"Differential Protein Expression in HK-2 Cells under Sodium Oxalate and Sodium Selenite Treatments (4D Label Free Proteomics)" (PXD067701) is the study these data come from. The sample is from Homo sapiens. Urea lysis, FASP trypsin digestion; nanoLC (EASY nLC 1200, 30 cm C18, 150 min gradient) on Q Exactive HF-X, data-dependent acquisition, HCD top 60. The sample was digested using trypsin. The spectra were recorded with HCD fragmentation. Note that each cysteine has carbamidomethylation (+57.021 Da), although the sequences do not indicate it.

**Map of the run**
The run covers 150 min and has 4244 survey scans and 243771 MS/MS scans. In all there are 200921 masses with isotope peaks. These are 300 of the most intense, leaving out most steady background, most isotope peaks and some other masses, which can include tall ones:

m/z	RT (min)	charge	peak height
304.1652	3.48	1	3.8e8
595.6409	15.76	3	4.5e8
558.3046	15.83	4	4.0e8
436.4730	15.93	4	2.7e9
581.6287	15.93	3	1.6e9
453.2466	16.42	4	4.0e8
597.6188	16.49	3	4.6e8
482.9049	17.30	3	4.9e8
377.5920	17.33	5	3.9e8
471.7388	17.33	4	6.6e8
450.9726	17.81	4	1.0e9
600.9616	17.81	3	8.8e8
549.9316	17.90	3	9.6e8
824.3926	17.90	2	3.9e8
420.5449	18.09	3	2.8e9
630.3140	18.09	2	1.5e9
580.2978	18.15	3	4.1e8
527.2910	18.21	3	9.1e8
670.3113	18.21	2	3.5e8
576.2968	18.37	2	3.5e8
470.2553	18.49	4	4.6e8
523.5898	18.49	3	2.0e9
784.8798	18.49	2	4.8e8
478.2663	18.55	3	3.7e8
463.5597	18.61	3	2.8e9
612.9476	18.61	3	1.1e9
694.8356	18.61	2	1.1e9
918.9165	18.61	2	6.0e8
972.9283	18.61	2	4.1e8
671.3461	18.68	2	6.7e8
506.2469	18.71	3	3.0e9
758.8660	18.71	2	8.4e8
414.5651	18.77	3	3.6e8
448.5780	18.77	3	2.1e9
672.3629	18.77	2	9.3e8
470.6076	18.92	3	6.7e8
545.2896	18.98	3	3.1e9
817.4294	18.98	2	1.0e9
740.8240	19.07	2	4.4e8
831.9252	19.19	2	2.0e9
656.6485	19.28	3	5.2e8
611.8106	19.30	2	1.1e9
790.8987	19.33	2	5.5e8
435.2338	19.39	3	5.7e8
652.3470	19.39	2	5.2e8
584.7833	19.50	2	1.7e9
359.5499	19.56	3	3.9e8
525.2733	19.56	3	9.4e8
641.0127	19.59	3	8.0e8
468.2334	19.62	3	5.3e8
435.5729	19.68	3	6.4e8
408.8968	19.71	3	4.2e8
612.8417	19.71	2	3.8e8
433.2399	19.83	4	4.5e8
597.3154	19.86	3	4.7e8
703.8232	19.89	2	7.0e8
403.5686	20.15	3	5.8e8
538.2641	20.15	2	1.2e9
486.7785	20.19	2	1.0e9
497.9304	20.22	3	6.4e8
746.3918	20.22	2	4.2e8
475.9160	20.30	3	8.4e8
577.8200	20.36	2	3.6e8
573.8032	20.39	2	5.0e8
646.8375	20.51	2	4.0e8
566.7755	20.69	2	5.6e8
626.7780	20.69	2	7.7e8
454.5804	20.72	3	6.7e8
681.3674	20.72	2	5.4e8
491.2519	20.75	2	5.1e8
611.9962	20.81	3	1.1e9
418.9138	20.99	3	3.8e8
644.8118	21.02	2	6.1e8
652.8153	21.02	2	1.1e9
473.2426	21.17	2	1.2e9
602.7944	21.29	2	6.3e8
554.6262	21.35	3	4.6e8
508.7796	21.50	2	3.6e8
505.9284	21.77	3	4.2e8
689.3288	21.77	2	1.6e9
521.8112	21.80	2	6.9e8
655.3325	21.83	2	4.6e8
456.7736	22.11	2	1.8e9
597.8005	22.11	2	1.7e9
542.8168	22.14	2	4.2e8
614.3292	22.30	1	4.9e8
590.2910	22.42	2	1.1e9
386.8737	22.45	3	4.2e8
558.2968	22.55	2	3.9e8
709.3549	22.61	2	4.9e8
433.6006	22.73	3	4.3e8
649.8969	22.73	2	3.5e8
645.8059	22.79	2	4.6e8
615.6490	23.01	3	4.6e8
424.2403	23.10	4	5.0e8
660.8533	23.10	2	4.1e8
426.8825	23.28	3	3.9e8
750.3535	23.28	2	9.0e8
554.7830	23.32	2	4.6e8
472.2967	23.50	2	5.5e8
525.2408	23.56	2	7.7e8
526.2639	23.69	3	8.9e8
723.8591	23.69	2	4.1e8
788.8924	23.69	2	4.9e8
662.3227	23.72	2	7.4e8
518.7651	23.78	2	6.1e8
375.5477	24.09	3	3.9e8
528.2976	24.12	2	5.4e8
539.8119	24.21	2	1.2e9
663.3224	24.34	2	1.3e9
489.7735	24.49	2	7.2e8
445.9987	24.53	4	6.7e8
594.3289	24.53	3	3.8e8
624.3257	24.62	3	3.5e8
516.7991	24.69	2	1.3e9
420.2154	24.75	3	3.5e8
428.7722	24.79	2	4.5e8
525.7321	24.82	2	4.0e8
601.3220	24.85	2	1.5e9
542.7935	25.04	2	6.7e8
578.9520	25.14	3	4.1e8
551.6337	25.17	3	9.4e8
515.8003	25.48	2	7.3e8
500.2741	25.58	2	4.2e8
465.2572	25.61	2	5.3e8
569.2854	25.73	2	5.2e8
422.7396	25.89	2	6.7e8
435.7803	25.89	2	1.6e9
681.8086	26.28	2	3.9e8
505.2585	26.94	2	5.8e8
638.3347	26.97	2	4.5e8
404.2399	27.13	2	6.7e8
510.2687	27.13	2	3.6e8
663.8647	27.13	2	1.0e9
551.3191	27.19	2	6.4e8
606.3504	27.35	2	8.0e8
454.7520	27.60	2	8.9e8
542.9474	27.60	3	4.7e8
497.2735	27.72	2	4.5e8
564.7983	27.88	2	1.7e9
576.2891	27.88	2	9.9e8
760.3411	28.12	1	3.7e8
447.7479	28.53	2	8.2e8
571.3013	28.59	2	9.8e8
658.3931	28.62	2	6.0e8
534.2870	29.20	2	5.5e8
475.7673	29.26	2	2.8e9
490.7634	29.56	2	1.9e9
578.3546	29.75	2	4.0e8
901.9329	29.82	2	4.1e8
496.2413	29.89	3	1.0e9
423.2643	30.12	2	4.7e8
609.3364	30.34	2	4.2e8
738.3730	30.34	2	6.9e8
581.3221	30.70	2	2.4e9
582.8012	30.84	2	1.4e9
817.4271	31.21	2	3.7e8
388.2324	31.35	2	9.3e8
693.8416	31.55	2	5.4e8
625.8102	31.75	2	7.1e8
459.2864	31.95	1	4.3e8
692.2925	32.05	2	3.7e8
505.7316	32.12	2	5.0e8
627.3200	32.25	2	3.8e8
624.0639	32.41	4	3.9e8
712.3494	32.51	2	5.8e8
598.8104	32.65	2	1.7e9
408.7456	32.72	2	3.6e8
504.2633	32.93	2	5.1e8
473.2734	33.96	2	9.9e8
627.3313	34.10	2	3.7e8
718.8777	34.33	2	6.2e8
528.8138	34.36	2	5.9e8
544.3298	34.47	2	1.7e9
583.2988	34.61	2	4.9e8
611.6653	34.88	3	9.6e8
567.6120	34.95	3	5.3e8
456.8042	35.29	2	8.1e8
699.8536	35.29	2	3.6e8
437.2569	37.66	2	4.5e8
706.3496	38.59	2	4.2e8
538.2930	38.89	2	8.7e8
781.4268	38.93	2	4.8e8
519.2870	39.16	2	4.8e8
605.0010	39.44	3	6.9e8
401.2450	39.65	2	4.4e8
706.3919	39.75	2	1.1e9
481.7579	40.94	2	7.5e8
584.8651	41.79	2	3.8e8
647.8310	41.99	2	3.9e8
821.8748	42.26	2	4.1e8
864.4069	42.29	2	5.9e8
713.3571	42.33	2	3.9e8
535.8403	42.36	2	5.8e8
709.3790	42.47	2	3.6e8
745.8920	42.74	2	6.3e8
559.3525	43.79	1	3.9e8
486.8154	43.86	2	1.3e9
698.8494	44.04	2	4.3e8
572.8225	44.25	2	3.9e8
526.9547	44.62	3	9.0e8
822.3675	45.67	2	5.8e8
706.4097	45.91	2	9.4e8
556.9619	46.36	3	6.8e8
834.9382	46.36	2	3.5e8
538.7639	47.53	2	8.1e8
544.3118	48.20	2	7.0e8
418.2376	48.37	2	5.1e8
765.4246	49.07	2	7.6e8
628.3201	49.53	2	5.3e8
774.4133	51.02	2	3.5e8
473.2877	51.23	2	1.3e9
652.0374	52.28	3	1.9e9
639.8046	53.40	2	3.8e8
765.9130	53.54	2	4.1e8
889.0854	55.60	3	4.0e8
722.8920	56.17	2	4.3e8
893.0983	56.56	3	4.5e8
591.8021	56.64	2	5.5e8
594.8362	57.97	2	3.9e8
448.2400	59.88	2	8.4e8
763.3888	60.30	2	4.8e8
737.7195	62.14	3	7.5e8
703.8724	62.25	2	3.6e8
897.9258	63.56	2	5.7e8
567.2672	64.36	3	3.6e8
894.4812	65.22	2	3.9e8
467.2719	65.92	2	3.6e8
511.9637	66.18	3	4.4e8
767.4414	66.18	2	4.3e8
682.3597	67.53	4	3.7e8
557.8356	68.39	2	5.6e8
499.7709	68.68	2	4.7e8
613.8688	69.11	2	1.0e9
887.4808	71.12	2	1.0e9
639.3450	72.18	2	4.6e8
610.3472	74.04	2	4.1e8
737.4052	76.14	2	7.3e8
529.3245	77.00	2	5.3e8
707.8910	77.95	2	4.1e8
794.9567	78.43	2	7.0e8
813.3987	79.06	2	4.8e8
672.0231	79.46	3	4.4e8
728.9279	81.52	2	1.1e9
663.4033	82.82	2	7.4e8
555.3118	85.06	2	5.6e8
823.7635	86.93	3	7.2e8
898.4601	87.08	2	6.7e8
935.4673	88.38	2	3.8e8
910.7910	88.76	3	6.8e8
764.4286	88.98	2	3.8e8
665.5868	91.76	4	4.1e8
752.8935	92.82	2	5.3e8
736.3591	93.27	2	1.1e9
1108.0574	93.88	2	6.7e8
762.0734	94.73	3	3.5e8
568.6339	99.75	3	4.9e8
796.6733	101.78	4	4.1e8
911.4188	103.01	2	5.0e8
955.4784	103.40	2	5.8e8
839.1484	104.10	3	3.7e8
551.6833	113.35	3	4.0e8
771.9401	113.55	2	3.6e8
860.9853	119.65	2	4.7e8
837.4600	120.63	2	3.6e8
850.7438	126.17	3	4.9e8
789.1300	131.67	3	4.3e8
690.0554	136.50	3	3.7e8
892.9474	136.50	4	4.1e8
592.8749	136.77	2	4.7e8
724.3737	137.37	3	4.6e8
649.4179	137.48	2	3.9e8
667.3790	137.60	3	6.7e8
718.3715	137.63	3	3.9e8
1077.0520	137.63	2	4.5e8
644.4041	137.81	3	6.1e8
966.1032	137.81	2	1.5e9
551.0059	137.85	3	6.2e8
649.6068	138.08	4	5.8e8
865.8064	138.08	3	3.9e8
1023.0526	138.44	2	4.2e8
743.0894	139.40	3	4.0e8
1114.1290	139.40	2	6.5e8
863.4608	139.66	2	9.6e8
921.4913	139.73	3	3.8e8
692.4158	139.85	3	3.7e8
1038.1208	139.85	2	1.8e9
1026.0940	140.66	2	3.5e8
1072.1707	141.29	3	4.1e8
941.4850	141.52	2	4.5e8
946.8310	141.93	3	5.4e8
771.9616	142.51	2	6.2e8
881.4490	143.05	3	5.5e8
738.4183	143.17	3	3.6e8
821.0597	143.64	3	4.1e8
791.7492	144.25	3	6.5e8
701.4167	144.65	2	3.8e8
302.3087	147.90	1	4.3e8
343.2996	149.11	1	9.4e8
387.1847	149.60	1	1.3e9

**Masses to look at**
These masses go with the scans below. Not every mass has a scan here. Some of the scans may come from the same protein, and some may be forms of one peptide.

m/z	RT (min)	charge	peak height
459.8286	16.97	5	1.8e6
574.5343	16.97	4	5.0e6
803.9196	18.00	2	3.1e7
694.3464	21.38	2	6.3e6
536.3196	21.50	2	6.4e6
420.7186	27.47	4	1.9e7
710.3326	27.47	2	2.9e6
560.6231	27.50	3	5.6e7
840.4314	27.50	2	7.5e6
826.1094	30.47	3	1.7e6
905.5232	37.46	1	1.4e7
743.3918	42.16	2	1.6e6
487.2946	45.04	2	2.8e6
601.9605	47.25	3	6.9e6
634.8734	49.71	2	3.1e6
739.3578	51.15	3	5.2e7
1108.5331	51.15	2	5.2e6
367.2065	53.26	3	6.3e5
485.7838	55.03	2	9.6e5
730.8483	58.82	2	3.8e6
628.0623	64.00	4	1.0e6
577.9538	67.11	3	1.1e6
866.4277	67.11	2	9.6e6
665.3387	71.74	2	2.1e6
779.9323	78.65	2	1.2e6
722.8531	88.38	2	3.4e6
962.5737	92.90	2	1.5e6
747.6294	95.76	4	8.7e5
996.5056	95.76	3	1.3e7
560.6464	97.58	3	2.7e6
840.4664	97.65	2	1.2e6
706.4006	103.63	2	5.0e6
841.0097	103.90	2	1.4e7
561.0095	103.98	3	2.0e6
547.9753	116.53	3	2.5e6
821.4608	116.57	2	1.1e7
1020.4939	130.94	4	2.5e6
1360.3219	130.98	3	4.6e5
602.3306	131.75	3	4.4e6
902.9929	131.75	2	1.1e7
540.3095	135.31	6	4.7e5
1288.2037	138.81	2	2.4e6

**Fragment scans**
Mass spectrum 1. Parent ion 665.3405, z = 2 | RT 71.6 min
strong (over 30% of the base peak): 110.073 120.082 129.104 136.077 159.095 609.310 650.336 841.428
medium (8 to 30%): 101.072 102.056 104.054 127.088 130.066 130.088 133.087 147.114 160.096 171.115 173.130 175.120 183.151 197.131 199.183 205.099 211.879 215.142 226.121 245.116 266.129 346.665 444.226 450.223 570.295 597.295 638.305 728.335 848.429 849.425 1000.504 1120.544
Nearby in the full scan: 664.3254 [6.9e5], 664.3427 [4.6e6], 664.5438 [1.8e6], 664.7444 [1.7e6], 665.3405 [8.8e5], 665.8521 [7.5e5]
Potential peptides: {"FGGNIIMFSTDK": 0.99}
Protein: Eukaryotic translation initiation factor 3 subunit I (EIF3I, Q13347)
Annotation:
ion	m/z
y1+ +K	147.114
y4+ +STD	450.223
y5+ +F	597.295
y6+ +M	728.335
b2+ +FG	205.099
y1-H2O+	129.104
y1-NH3+	130.088
y2-NH3+	245.116
imm(M)	104.054
imm(F)	120.082

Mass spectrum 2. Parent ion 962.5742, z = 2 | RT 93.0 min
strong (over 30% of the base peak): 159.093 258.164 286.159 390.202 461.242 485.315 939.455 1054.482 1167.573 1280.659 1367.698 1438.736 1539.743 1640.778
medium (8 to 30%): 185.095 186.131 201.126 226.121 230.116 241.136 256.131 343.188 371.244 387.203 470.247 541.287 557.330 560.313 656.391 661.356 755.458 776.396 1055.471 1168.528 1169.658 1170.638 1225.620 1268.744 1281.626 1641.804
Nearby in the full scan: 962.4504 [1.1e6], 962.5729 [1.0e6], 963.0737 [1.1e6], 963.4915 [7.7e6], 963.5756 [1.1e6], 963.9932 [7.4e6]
Potential peptides: {"DKVTLVVGASQDIIPQLK": 0.60}
Protein: Catechol O-methyltransferase (COMT, P21964), if the peptide is right
Annotation:
ion	m/z
y4+	485.315
y11+	1169.658
y12+ +V	1268.744
b5+	557.330
b6+ +V	656.391
b7+ +V	755.458
b2-H2O+	226.121

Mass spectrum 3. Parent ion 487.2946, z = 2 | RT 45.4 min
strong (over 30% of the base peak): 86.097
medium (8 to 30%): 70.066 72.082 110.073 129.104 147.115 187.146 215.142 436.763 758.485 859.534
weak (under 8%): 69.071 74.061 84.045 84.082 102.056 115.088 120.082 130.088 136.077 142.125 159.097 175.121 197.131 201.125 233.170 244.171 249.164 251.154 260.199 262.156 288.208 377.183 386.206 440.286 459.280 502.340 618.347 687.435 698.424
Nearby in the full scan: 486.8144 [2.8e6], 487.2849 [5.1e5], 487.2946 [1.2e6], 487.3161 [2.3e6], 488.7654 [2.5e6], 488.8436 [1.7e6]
Potential peptides: unassigned

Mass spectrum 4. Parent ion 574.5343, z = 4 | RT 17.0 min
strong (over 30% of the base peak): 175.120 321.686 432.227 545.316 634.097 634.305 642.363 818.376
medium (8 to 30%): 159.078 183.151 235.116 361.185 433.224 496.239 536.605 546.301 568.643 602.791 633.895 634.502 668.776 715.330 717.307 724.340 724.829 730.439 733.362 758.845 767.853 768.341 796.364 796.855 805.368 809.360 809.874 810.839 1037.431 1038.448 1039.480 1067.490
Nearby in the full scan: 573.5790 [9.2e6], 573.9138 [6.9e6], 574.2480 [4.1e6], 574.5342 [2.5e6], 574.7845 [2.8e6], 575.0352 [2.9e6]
Potential peptides: {"IREEELCHHSSSSTPLAADR": 0.90}
Protein: Nuclear envelope pore membrane protein POM 121 (POM121, Q96HA1)
Annotation:
ion	m/z
y1+ +R	175.120
y3+ +AD	361.185
y4+ +A	432.227
y5+ +L	545.316
y6+ +P	642.363
y6++	321.686
b8+	1067.490
b9++ +H	602.791
b12-H2O++	724.340
b12-NH3++	724.829
b13-H2O++	767.853
b13-NH3++	768.341
b14-H2O++	818.376

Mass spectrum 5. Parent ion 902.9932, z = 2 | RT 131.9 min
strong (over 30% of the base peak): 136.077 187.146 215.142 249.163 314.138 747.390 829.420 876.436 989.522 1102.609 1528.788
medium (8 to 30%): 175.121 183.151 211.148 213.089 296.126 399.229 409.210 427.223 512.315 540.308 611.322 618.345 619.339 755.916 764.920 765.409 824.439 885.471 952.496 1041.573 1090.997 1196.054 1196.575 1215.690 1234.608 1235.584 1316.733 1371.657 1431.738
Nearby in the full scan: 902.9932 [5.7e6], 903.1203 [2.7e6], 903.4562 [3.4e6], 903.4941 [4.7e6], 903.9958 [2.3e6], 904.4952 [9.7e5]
Potential peptides: {"YLPDTLLLEECGLLR": 0.99}
Protein: Catechol O-methyltransferase (COMT, P21964)
Annotation:
ion	m/z
y1+ +R	175.121
y5+	618.345
y6+ +E	747.390
y7+ +E	876.436
y8+ +L	989.522
y9+ +L	1102.609
y10+ +L	1215.690
y11+ +T	1316.733
y13++ +PD	764.920
y13-H2O++	755.916
a2+	249.163
internal LP-CO	183.151
internal TL-CO	187.146
internal LP	211.148
internal PD	213.089
internal TL	215.142
internal PDT-H2O	296.126
internal PDT	314.138
internal LPDT	427.223
internal PDTLL	540.308
imm(Y)	136.077

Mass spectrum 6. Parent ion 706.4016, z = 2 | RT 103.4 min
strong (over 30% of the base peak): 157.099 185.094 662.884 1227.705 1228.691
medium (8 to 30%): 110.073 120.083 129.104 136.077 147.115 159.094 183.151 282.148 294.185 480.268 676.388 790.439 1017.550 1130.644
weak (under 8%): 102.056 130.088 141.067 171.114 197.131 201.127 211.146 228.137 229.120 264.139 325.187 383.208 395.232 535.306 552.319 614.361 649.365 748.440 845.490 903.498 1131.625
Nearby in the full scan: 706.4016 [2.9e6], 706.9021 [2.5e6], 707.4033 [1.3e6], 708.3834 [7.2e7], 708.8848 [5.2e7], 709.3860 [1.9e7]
Potential peptides: {"SPPLNLNPVWFK": 0.99}
Protein: Hydroxysteroid dehydrogenase-like protein 2 (HSDL2, Q6YN16)
Annotation:
ion	m/z
y1+ +K	147.115
y2+ +F	294.185
y3+ +W	480.268
y5+ +PV	676.388
y6+ +N	790.439
y8+ +NL	1017.550
y9+ +L	1130.644
y10+ +P	1227.705
y10++	614.361
y11++ +P	662.884
b2+ +SP	185.094
b3+ +P	282.148
b4+ +L	395.232
y1-H2O+	129.104
y1-NH3+	130.088
b3-H2O+	264.139
a2+	157.099
internal PL-CO	183.151
internal PV	197.131
internal PL	211.146
internal LN	228.137
internal PLNLN	552.319
imm(F)	120.083
imm(W)	159.094

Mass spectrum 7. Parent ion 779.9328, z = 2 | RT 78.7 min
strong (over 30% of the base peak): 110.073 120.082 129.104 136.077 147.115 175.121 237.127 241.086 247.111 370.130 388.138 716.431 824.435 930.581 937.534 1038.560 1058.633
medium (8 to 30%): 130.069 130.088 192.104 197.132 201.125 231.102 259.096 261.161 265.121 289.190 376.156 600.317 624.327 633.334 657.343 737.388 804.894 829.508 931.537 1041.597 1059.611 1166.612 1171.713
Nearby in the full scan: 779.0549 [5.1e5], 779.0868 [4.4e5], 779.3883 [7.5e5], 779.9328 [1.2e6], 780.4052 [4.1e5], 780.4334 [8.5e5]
Potential peptides: {"EEEIQTLSQVLAAK": 0.99}
Protein: Tumor protein D52 (TPD52, P55327)
Annotation:
ion	m/z
y1+ +K	147.115
y3+ +AA	289.190
y7+	716.431
y8+ +L	829.508
y9+ +T	930.581
y10+ +Q	1058.633
y11+ +I	1171.713
b2+ +EE	259.096
b3+ +E	388.138
y1-H2O+	129.104
y1-NH3+	130.088
y2-NH3+	201.125
y10-NH3+	1041.597
b2-H2O+	241.086
b3-H2O+	370.130
a2+	231.102

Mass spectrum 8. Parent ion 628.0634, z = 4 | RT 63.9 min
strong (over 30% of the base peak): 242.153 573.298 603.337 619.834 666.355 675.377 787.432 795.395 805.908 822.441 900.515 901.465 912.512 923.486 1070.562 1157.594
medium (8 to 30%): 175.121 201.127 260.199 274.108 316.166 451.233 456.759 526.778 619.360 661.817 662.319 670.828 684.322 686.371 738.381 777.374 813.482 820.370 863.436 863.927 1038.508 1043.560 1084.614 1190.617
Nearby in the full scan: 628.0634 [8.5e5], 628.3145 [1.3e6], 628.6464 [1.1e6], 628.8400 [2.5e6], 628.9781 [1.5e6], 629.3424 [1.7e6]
Potential peptides: {"NHHVHLYPWSSLDGAEGSFDIK": 0.60}
Protein: Serine/threonine-protein kinase MRCK beta (CDC42BPB, Q9Y5S2), if the peptide is right
Annotation:
ion	m/z
y2+ +IK	260.199
y6+	666.355
y7+ +E	795.395
b6+	738.381
b7+ +Y	901.465
b7++	451.233
y7-H2O+	777.374
b11-H2O++	670.828

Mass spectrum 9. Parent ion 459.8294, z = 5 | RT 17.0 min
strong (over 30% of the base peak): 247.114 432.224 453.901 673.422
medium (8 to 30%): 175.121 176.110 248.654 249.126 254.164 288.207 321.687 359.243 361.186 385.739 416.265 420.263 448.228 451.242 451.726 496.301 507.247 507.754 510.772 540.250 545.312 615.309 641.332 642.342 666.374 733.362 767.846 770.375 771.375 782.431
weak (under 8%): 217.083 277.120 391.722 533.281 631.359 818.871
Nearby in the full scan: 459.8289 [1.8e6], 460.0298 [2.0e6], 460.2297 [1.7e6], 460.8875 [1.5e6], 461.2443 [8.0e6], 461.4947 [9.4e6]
The same neutral mass as scan 4, at another charge and at about the same time. Shared peaks include that scan's y1+, y3+, y4+, y5+ and y6++.
Potential peptides: {"IREEELCHHSSSSTPLAADR": 0.90}
Protein: Nuclear envelope pore membrane protein POM 121 (POM121, Q96HA1)
Annotation:
ion	m/z
y1+ +R	175.121
y3+ +AD	361.186
y4+ +A	432.224
y5+ +L	545.312
y6++ +P	321.687
b13-H2O++	767.846
b14-NH3++	818.871

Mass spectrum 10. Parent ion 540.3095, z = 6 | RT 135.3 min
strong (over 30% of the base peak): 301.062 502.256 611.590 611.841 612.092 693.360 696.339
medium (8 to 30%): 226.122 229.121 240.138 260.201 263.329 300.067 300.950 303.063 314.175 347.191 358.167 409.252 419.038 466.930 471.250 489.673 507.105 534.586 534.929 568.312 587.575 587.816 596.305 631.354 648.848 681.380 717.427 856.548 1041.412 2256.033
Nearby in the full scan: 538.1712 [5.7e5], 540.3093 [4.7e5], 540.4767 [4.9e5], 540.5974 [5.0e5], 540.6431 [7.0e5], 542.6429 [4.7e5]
Potential peptides: {"DLELPIIPPTHLDLSALHNVLNKPFHHR": 0.90}
Protein: Actin remodeling regulator NHS (NHS, Q6T4R5)
Annotation:
ion	m/z
y4+	596.305
y5+ +P	693.360
y5++	347.191
y10++	631.354
y11+++ +H	466.930
b2+ +DL	229.121
b3+ +E	358.167
b4+ +L	471.250
b5+ +P	568.312
b6+ +I	681.380
internal IPPT	409.252

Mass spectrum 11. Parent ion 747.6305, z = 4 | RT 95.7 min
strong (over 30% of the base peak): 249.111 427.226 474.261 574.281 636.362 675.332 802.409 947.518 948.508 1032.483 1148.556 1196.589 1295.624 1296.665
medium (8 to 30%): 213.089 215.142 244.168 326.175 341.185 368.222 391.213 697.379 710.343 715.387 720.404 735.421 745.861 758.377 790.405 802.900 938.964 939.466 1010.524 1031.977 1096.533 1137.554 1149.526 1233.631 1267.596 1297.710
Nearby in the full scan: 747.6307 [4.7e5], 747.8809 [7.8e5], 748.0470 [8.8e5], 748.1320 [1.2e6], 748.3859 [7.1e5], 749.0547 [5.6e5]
Potential peptides: {"ITSAVWGPLGECIIAGHESGELNQYSAK": 0.90}
Protein: Eukaryotic translation initiation factor 3 subunit I (EIF3I, Q13347)
Annotation:
ion	m/z
y6+	710.343
y10+	1096.533
y14++	745.861
y15++ +I	802.409
y17++ +CI	938.964
y19++ +GE	1031.977
y21+++ +PL	758.377
b2+ +IT	215.142
b7+	715.387
b23++	1196.589
b7-H2O+	697.379
y17++ isotope	939.466
y19++ isotope	1032.483
Likely interfering peptide: YDRLEIWDGFPDVGPHIGR, charge 3, m/z 748.05; its peaks: y6+ 636.362, y9+ 947.518, b9+ 1148.556, b10+ 1295.624

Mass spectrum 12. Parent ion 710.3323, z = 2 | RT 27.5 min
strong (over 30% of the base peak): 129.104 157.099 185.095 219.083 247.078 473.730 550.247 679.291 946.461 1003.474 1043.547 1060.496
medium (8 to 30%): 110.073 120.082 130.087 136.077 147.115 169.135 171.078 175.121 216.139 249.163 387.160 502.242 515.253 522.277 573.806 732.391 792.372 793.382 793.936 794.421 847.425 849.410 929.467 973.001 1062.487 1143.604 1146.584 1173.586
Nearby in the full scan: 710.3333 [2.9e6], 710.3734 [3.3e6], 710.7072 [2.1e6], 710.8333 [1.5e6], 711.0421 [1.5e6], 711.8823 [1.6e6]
Potential peptides: {"DMLGGPGIESQCR": 0.99}
Protein: Hydroxysteroid dehydrogenase-like protein 2 (HSDL2, Q6YN16)
Annotation:
ion	m/z
y1+ +R	175.121
y4+ +SQC	550.247
y5+ +E	679.291
y6+ +I	792.372
y8+ +PG	946.461
y8++	473.730
y9+ +G	1003.474
y9++	502.242
y10+ +G	1060.496
y11+ +L	1173.586
b2+ +DM	247.078
a2+	219.083

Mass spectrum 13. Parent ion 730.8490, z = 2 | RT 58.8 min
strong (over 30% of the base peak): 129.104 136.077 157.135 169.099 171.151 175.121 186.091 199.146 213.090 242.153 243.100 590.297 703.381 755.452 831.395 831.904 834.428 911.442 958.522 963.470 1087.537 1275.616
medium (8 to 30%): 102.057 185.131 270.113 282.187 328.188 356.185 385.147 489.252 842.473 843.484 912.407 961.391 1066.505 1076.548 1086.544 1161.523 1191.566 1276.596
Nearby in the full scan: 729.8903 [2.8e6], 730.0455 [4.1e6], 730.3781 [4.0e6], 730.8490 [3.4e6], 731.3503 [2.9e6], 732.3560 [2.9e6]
Potential peptides: {"DGPDLEMLTGQER": 0.99}
Protein: Peptidyl-prolyl cis-trans isomerase FKBP8 (FKBP8, Q14318)
Annotation:
ion	m/z
y1+ +R	175.121
y4+ +GQE	489.252
y5+ +T	590.297
y6+ +L	703.381
y7+ +M	834.428
y8+ +E	963.470
y9+ +L	1076.548
y10+ +D	1191.566
b3+ +DGP	270.113
b4+ +D	385.147
imm(E)	102.057

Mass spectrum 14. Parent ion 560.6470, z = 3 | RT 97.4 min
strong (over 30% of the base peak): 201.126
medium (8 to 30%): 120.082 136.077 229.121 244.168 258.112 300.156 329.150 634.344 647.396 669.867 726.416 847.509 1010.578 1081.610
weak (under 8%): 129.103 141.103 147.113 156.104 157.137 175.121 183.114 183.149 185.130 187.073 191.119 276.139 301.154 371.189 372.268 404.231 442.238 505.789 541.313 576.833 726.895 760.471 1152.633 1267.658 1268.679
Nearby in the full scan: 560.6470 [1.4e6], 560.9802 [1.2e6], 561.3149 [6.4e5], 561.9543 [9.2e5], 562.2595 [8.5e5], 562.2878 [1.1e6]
Potential peptides: {"DIIADAAYSIFQKPK": 0.99}
Protein: Hydroxysteroid dehydrogenase-like protein 2 (HSDL2, Q6YN16)
Annotation:
ion	m/z
y1+ +K	147.113
y2+ +P	244.168
y3+ +K	372.268
y5+ +FQ	647.396
y6+ +I	760.471
y7+ +S	847.509
y8+ +Y	1010.578
y8++	505.789
y9+ +A	1081.610
y9++	541.313
y10+ +A	1152.633
y10++	576.833
y11+ +D	1267.658
y11++	634.344
y12++ +A	669.867
y13++ +I	726.416
b2+ +DI	229.121
y1-H2O+	129.103
a2+	201.126
internal IA	185.130
internal AD	187.073
internal ADA	258.112
internal FQ	276.139
internal IAD	300.156
internal ADAA	329.150
internal FQK	404.231
imm(F)	120.082
imm(Y)	136.077

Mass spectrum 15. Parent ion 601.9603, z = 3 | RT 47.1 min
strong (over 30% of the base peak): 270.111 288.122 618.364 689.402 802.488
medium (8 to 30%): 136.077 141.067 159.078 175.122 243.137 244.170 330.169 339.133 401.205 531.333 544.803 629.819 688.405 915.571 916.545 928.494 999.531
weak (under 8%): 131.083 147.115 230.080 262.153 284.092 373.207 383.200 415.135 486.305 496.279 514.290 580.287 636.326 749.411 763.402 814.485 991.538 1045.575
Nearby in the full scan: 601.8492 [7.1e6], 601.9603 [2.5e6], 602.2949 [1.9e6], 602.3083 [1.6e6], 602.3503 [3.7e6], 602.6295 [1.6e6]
Potential peptides: {"EGDMIVCAAYAHELPK": 0.90}
Protein: Large ribosomal subunit protein uL18 (RPL5, P46777)
Annotation:
ion	m/z
y1+ +K	147.115
y2+ +P	244.170
y8+	928.494
y9+ +A	999.531
y10++ +C	580.287
y11++ +V	629.819
b3-H2O+	284.092
b4-H2O+	415.135
a2+	159.078
imm(Y)	136.077

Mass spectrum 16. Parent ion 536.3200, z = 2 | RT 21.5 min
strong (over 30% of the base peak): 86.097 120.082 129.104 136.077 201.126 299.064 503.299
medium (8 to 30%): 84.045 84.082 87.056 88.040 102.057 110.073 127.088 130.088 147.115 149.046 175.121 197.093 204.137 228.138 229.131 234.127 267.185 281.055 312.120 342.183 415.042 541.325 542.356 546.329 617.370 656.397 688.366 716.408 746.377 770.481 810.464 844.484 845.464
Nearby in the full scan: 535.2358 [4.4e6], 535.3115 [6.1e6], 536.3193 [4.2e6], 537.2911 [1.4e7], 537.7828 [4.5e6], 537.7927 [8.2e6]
Potential peptides: {"LNNLAASQLK": 0.85}
Protein: Peptidyl-prolyl cis-trans isomerase FKBP8 (FKBP8, Q14318)
Annotation:
ion	m/z
y1+ +K	147.115
y5+	546.329
y6+ +A	617.370
b2+ +LN	228.138
b3+ +N	342.183
y1-H2O+	129.104
y1-NH3+	130.088
imm(Q-NH3)	84.045
imm(K-NH3)	84.082
imm(L/I)	86.097
imm(N)	87.056

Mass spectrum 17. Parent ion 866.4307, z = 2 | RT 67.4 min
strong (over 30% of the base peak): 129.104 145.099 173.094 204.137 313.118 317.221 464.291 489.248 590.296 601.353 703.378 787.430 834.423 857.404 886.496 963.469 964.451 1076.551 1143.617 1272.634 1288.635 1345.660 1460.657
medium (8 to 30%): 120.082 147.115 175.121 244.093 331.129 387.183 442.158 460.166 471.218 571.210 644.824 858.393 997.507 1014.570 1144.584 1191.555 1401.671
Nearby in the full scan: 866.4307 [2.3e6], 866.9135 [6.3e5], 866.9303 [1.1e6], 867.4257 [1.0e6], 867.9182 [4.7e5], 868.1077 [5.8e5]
Against scan 13, this peptide measures about 271.16 Da heavier. Recurring here: scan 13's y1+, y4+, y5+, y6+, y7+, y8+ and y9+.
Potential peptides: {"TAVDGPDLEMLTGQER": 0.99}
Protein: Peptidyl-prolyl cis-trans isomerase FKBP8 (FKBP8, Q14318)
Annotation:
ion	m/z
y1+ +R	175.121
y4+ +GQE	489.248
y5+ +T	590.296
y6+ +L	703.378
y7+ +M	834.423
y8+ +E	963.469
y9+ +L	1076.551
y11+ +PD	1288.635
y11++	644.824
y12+ +G	1345.660
b2+ +TA	173.094
a2+	145.099
Likely interfering peptide: ESNEEEQVWHFLGK, charge 2, m/z 866.41; its peaks: y1+ 147.115, y2+ 204.137, y3+ 317.221, b3+ 331.129, y4+ 464.291, y5+ 601.353, y6+ 787.430, y8+ 1014.570

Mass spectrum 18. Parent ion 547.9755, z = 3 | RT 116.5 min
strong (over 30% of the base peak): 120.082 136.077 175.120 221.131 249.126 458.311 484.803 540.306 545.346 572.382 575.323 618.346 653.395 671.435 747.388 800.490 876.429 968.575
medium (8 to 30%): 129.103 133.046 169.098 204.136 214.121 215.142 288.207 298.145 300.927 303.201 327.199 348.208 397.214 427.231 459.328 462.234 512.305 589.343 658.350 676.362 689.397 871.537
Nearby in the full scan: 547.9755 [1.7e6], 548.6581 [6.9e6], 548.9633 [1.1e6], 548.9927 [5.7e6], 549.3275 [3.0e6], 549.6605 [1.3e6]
Relative to scan 5, this peptide measures about 163.07 Da lighter. The peaks in common include scan 5's y1+, y5+, y6+ and y7+.
Potential peptides: {"LPDTLLLEECGLLR": 0.99}
Protein: Catechol O-methyltransferase (COMT, P21964)
Annotation:
ion	m/z
y1+ +R	175.120
y2+ +L	288.207
y4+ +GL	458.311
y5+ +C	618.346
y6+ +E	747.388
y7+ +E	876.429
b5+	540.306
b6+ +L	653.395
imm(C(cam))	133.046

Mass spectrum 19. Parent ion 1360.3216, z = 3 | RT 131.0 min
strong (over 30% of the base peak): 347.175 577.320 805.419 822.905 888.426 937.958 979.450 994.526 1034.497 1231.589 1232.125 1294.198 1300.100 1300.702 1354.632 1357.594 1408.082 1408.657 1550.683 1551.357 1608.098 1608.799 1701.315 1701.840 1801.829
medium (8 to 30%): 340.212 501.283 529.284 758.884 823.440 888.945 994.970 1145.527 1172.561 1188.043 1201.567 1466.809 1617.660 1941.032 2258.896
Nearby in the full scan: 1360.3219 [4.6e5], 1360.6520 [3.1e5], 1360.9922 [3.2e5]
Potential peptides: {"AQFMSLWDGLDTDHSCQVIVMGATNRPQDLDSAIMR": 0.90}
Protein: Outer mitochondrial transmembrane helix translocase (ATAD1, Q8NBU5)
Annotation:
ion	m/z
y5+	577.320
y7+ +LD	805.419
y13++	758.884
y15++ +GA	822.905
y16++ +M	888.426
y17++ +V	937.958
y18++ +I	994.526
y22++	1231.589
y30++	1701.315
b3+ +AQF	347.175
b8+	979.450
p-NH3+++	1354.632

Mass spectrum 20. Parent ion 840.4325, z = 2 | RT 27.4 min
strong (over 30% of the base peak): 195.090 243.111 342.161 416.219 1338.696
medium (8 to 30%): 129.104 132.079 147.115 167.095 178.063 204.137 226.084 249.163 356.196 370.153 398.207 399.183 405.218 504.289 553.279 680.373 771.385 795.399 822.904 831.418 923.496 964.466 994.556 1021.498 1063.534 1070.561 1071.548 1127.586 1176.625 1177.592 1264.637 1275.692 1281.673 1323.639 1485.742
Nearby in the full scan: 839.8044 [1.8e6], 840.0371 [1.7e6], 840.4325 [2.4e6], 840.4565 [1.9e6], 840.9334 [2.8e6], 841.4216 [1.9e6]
Potential peptides: {"GHFGPINSVAFHPDGK": 0.99}
Protein: Eukaryotic translation initiation factor 3 subunit I (EIF3I, Q13347)
Annotation:
ion	m/z
y1+ +K	147.115
y2+ +G	204.137
y4+ +PD	416.219
y5+ +H	553.279
y7+ +AF	771.385
y12+	1281.673
y13+ +G	1338.696
b2+ +GH	195.090
b3+ +F	342.161
b4+ +G	399.183
b11+	1127.586
b12+ +H	1264.637
y1-H2O+	129.104
y4-H2O+	398.207
a2+	167.095
p-H2O++	831.418
internal SVAF	405.218

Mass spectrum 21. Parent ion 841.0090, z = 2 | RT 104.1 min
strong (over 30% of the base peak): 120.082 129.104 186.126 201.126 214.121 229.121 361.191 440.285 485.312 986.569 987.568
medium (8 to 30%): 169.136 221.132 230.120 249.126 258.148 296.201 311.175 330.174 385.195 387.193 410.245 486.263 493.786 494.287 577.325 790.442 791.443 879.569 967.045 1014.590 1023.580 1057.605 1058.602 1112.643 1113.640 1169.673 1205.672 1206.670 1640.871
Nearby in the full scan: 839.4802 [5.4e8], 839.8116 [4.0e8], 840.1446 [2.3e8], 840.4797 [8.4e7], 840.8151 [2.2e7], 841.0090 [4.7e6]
Potential peptides: {"VTLVVGASQDIIPQLK": 0.90}
Protein: Catechol O-methyltransferase (COMT, P21964)
Annotation:
ion	m/z
y4+	485.312
y10+	1112.643
y11+ +G	1169.673
b2+ +VT	201.126
y1-H2O+	129.104
y9-H2O+	1023.580
b3-H2O+	296.201
y10+ isotope	1113.640

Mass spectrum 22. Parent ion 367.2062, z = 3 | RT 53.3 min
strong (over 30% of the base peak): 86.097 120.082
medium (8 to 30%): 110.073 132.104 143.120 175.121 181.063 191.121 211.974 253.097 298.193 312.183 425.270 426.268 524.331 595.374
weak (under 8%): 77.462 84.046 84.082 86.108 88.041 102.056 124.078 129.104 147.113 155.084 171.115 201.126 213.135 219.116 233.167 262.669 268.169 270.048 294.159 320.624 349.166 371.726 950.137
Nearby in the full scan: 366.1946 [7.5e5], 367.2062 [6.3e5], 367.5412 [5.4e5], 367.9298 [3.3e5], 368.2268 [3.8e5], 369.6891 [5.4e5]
Potential peptides: {"EDLFAVIHR": 0.99}
Protein: Actin remodeling regulator NHS (NHS, Q6T4R5)
Annotation:
ion	m/z
y1+ +R	175.121
y2+ +H	312.183
y3+ +I	425.270
y3++	213.135
y4+ +V	524.331
y4++	262.669
y5+ +A	595.374
y5++	298.193
y6++ +F	371.726
a1+	102.056
internal AV-CO	143.120
internal AV	171.115
internal FA-CO	191.121
internal FA	219.116
imm(E-H2O)	84.046
imm(L/I)	86.097
imm(D)	88.041
imm(H)	110.073
imm(F)	120.082

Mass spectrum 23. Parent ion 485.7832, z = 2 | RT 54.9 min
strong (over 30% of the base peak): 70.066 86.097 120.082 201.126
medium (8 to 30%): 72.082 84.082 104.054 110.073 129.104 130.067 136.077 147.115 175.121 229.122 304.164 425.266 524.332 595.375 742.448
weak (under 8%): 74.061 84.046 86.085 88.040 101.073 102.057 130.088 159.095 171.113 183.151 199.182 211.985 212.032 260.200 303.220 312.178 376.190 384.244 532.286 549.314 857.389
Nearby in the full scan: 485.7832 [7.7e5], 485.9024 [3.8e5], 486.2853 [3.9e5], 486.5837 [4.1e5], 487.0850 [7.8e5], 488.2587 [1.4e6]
Against scan 22, the neutral mass is about 129.04 Da lighter. Recurring here: that scan's y1+, y2+, y3+, y4+ and y5+.
Potential peptides: {"DLFAVIHR": 0.99}
Protein: Actin remodeling regulator NHS (NHS, Q6T4R5)
Annotation:
ion	m/z
y1+ +R	175.121
y2+ +H	312.178
y3+ +I	425.266
y4+ +V	524.332
y5+ +A	595.375
y6+ +F	742.448
b2+ +DL	229.122
b3+ +F	376.190
a1+	88.040
a2+	201.126
imm(V)	72.082
imm(L/I)	86.097
imm(H)	110.073
imm(F)	120.082

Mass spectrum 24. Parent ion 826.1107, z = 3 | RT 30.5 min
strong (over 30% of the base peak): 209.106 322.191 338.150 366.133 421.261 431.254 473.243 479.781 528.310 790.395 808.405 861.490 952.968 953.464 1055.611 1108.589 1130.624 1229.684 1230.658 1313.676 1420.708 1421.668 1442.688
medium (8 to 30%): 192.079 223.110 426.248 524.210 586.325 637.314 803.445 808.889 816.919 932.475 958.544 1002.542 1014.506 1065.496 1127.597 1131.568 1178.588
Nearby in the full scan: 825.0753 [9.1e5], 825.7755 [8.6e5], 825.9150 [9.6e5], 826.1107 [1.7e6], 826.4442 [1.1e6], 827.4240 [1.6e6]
Potential peptides: {"RPAPGPAVDASGGSAEPPPPLQPPGR picked at isotope +1": 0.60}
Protein: Actin remodeling regulator NHS (NHS, Q6T4R5), if the peptide is right
Annotation:
ion	m/z
y4+	426.248
y8+	861.490
y8++	431.254
y9+ +P	958.544
y9++	479.781
y10+ +P	1055.611
y10++	528.310
b16+	1420.708
b15-H2O++	637.314
b21-NH3++	952.968
b21-NH3++ isotope	953.464

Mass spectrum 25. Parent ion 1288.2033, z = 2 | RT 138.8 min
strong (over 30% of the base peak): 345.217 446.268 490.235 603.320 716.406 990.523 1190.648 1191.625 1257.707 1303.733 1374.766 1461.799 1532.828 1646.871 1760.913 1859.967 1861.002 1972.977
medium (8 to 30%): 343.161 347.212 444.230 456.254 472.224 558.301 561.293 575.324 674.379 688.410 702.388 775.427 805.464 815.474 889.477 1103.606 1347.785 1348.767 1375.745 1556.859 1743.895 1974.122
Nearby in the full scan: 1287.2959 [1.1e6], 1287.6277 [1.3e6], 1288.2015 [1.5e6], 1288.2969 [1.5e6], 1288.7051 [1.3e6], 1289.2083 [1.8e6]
Potential peptides: {"FGGIDILVNNASAISLTNTLDTPTK": 0.99}
Protein: Hydroxysteroid dehydrogenase-like protein 2 (HSDL2, Q6YN16)
Annotation:
ion	m/z
y3+ +PTK	345.217
y4+ +T	446.268
y5+ +D	561.293
y6+ +L	674.379
y7+ +T	775.427
y8+ +N	889.477
y9+ +T	990.523
y10+ +L	1103.606
y11+ +S	1190.648
y12+ +I	1303.733
y13+ +A	1374.766
y14+ +S	1461.799
y15+ +A	1532.828
y16+ +N	1646.871
y17+ +N	1760.913
b5+	490.235
b6+ +I	603.320
b7+ +L	716.406
b8+ +V	815.474
y17-NH3+	1743.895
b5-H2O+	472.224
a6+	575.324
a7+	688.410

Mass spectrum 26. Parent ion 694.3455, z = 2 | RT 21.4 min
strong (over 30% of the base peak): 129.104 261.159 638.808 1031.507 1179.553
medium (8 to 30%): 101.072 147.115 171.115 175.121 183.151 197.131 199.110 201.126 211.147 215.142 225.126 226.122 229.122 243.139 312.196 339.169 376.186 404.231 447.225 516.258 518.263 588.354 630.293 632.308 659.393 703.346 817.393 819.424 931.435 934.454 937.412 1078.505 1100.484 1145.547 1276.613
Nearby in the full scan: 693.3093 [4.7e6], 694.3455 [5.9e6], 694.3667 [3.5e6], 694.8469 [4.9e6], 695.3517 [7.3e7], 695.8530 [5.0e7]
Potential peptides: {"EINPDCAAITQR": 0.99}
Protein: Catechol O-methyltransferase (COMT, P21964)
Annotation:
ion	m/z
y1+ +R	175.121
y3+ +TQ	404.231
y5+ +AI	588.354
y6+ +A	659.393
y7+ +C	819.424
y8+ +D	934.454
y9+ +P	1031.507
y9++	516.258
y10+ +N	1145.547
b2+ +EI	243.139
b2-H2O+	225.126
b3-H2O+	339.169
a2+	215.142
imm(Q)	101.072

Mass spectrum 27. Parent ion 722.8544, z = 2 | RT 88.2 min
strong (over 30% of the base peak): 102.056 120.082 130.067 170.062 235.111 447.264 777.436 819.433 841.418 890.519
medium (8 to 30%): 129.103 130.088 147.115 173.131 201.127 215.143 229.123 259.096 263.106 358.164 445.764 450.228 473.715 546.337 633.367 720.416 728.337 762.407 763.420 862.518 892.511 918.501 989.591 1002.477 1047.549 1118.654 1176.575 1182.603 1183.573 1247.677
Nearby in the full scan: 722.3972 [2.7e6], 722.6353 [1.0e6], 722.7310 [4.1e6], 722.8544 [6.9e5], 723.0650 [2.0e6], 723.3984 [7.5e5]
Against scan 1, the neutral mass is about 115.03 Da heavier. The peaks in common include that scan's y1+, y4+ and y6+.
Potential peptides: {"DFGGNIIMFSTDK": 0.90}
Protein: Eukaryotic translation initiation factor 3 subunit I (EIF3I, Q13347)
Annotation:
ion	m/z
y1+ +K	147.115
y4+ +STD	450.228
y6+ +MF	728.337
y7+ +I	841.418
y11+	1182.603
b2+ +DF	263.106
b11+	1183.573
y1-H2O+	129.103
y1-NH3+	130.088
a2+	235.111
imm(F)	120.082

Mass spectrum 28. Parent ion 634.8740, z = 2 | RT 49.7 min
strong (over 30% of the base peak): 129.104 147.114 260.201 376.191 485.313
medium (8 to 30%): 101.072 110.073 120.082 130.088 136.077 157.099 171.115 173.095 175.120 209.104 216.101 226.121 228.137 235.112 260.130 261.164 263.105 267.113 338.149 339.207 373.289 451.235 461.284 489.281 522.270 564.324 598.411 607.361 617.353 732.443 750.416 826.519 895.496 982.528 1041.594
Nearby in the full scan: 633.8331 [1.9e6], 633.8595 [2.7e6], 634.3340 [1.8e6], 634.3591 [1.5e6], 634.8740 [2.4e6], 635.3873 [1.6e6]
Potential peptides: {"VGASQDIIPQLK": 0.99}
Protein: Catechol O-methyltransferase (COMT, P21964)
Annotation:
ion	m/z
y1+ +K	147.114
y2+ +L	260.201
y4+ +PQ	485.313
y5+ +I	598.411
y7+ +DI	826.519
y9+ +SQ	1041.594
b2+ +VG	157.099
b3+ +A	228.137
y1-NH3+	130.088
a2+	129.104
internal GAS	216.101
internal IPQ	339.207
imm(Q)	101.072

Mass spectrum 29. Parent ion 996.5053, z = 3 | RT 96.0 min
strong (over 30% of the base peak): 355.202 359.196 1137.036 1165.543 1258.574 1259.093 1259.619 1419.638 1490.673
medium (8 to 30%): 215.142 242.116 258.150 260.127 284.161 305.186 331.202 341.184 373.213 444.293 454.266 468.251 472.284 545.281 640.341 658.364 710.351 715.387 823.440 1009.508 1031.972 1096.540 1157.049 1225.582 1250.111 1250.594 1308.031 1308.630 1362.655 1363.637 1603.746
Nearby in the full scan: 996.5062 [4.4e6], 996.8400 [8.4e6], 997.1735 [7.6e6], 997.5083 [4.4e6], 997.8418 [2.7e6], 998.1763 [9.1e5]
Same neutral mass as scan 11, in a different charge state and at about the same time. Shared peaks include that scan's b2+, b7+, y6+, y10+ and y19++.
Potential peptides: {"ITSAVWGPLGECIIAGHESGELNQYSAK": 0.99}
Protein: Eukaryotic translation initiation factor 3 subunit I (EIF3I, Q13347)
Annotation:
ion	m/z
y3+ +SAK	305.186
y4+ +Y	468.251
y6+ +NQ	710.351
y7+ +L	823.440
y9+ +GE	1009.508
y10+ +S	1096.540
y11+ +E	1225.582
y12+ +H	1362.655
y13+ +G	1419.638
y14+ +A	1490.673
y19++	1031.972
y21++ +PL	1137.036
b2+ +IT	215.142
b4+ +SA	373.213
b5+ +V	472.284
b6+ +W	658.364
b7+ +G	715.387
y22-NH3++	1157.049
y23-NH3++	1250.111
b3-H2O+	284.161
b4-H2O+	355.202
b5-H2O+	454.266
b6-H2O+	640.341
internal TSA-H2O	242.116
internal SAV	258.150
internal TSA	260.127
internal TSAV	359.196

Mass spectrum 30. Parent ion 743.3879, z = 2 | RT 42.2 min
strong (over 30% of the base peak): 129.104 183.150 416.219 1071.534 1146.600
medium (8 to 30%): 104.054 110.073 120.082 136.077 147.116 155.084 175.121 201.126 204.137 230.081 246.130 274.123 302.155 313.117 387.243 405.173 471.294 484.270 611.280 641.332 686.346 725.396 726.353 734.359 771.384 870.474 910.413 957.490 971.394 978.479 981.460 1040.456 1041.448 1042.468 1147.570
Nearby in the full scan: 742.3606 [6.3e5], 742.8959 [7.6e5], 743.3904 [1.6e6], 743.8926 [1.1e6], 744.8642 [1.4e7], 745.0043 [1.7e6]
Relative to scan 20, the neutral mass is about 194.09 Da lighter. Shared peaks include that scan's y1+, y2+, y4+ and y7+.
Potential peptides: {"FGPINSVAFHPDGK": 0.99}
Protein: Eukaryotic translation initiation factor 3 subunit I (EIF3I, Q13347)
Annotation:
ion	m/z
y1+ +K	147.116
y2+ +G	204.137
y4+ +PD	416.219
y7+ +AFH	771.384
y9+ +SV	957.490
y10+ +N	1071.534
y12++ +PI	641.332
b3+ +FGP	302.155
y1-H2O+	129.104
imm(H)	110.073
imm(F)	120.082

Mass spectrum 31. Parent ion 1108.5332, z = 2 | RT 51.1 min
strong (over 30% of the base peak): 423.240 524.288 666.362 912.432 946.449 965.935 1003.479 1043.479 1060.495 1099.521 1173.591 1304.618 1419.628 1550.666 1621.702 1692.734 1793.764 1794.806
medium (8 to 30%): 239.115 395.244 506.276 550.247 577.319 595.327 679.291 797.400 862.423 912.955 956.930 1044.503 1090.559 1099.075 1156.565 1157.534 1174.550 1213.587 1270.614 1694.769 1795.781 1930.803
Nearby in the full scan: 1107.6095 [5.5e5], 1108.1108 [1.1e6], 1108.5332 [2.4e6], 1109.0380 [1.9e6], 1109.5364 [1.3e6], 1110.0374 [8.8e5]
Against scan 12, the neutral mass is about 796.40 Da heavier. Shared peaks include scan 12's y4+, y5+, y8+, y9+, y10+ and y11+. Shifted by that mass: that scan's b2+ to 1043.479 (b10+ here).
Potential peptides: {"TAIHTAAMDMLGGPGIESQCR": 0.99}
Protein: Hydroxysteroid dehydrogenase-like protein 2 (HSDL2, Q6YN16)
Annotation:
ion	m/z
y4+	550.247
y5+ +E	679.291
y8+ +PGI	946.449
y9+ +G	1003.479
y10+ +G	1060.495
y11+ +L	1173.591
y12+ +M	1304.618
y13+ +D	1419.628
y14+ +M	1550.666
y15+ +A	1621.702
y16+ +A	1692.734
y18++ +HT	965.935
b4+	423.240
b5+ +T	524.288
b6+ +A	595.327
b7+ +A	666.362
b8+ +M	797.400
b9+ +D	912.432
b10+ +M	1043.479
b11+ +L	1156.565
b12+ +G	1213.587
b13+ +G	1270.614
y18-H2O++	956.930
b5-H2O+	506.276
b6-H2O+	577.319
a4+	395.244
p-H2O++	1099.521
internal HT	239.115

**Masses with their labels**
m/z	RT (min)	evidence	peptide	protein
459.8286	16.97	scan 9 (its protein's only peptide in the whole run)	IREEELCHHSSSSTPLAADR	POM121 (rests on one peptide)
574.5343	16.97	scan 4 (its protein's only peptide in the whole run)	IREEELCHHSSSSTPLAADR	POM121 (rests on one peptide)
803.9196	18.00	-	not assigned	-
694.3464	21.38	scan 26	EINPDCAAITQR	COMT
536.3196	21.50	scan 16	LNNLAASQLK	FKBP8
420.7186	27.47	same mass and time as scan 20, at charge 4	GHFGPINSVAFHPDGK	EIF3I
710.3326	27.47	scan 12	DMLGGPGIESQCR	HSDL2
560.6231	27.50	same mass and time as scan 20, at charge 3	GHFGPINSVAFHPDGK	EIF3I
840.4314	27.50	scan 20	GHFGPINSVAFHPDGK	EIF3I
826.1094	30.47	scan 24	RPAPGPAVDASGGSAEPPPPLQPPGR picked at isotope +1 (uncertain)	NHS, if the peptide is right
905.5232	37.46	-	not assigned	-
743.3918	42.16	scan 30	FGPINSVAFHPDGK	EIF3I
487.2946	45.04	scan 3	not assigned	-
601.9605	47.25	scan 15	EGDMIVCAAYAHELPK	RPL5
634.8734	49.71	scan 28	VGASQDIIPQLK	COMT
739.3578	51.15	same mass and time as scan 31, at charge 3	TAIHTAAMDMLGGPGIESQCR	HSDL2
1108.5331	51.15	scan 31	TAIHTAAMDMLGGPGIESQCR	HSDL2
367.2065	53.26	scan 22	EDLFAVIHR	NHS
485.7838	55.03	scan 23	DLFAVIHR	NHS
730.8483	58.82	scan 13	DGPDLEMLTGQER	FKBP8
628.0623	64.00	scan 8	NHHVHLYPWSSLDGAEGSFDIK (uncertain)	CDC42BPB, if the peptide is right
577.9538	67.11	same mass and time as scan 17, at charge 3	TAVDGPDLEMLTGQER	FKBP8
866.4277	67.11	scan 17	TAVDGPDLEMLTGQER	FKBP8
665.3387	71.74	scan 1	FGGNIIMFSTDK	EIF3I
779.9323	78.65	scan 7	EEEIQTLSQVLAAK	TPD52
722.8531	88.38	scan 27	DFGGNIIMFSTDK	EIF3I
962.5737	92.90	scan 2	DKVTLVVGASQDIIPQLK (uncertain)	COMT, if the peptide is right
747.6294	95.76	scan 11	ITSAVWGPLGECIIAGHESGELNQYSAK	EIF3I
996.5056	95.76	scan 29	ITSAVWGPLGECIIAGHESGELNQYSAK	EIF3I
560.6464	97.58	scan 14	DIIADAAYSIFQKPK	HSDL2
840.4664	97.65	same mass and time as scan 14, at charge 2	DIIADAAYSIFQKPK	HSDL2
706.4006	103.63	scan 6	SPPLNLNPVWFK	HSDL2
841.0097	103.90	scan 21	VTLVVGASQDIIPQLK	COMT
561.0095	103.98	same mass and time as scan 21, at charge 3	VTLVVGASQDIIPQLK	COMT
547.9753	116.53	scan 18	LPDTLLLEECGLLR	COMT
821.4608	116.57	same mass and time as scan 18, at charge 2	LPDTLLLEECGLLR	COMT
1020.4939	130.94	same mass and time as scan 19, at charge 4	AQFMSLWDGLDTDHSCQVIVMGATNRPQDLDSAIMR	ATAD1
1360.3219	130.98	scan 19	AQFMSLWDGLDTDHSCQVIVMGATNRPQDLDSAIMR	ATAD1
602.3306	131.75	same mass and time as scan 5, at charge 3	YLPDTLLLEECGLLR	COMT
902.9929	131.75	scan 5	YLPDTLLLEECGLLR	COMT
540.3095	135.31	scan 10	DLELPIIPPTHLDLSALHNVLNKPFHHR	NHS
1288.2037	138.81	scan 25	FGGIDILVNNASAISLTNTLDTPTK	HSDL2

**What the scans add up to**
- Scans 1, 11, 20, 27, 29 and 30: 5 peptides of Eukaryotic translation initiation factor 3 subunit I (EIF3I, Q13347). These scans cover residues 102-114, 149-176 and 283-298 of its 325 residues.
- Scans 5, 18, 21, 26 and 28: 5 peptides of Catechol O-methyltransferase (COMT, P21964). These scans cover residues 140-151, 162-177 and 197-211 of its 271 residues. Scan 2 may belong here too.
- Scans 6, 12, 14, 25 and 31: 5 peptides of Hydroxysteroid dehydrogenase-like protein 2 (HSDL2, Q6YN16). These scans cover residues 92-116, 152-163, 199-219 and 222-236 of its 418 residues.
- Scans 10, 22 and 23: 3 peptides of Actin remodeling regulator NHS (NHS, Q6T4R5). These scans cover residues 1078-1105 and 1442-1450 of its 1651 residues. Scan 24 may belong here too.
- Scans 13, 16 and 17: 3 peptides of Peptidyl-prolyl cis-trans isomerase FKBP8 (FKBP8, Q14318). These scans cover residues 202-217 and 275-284 of its 412 residues.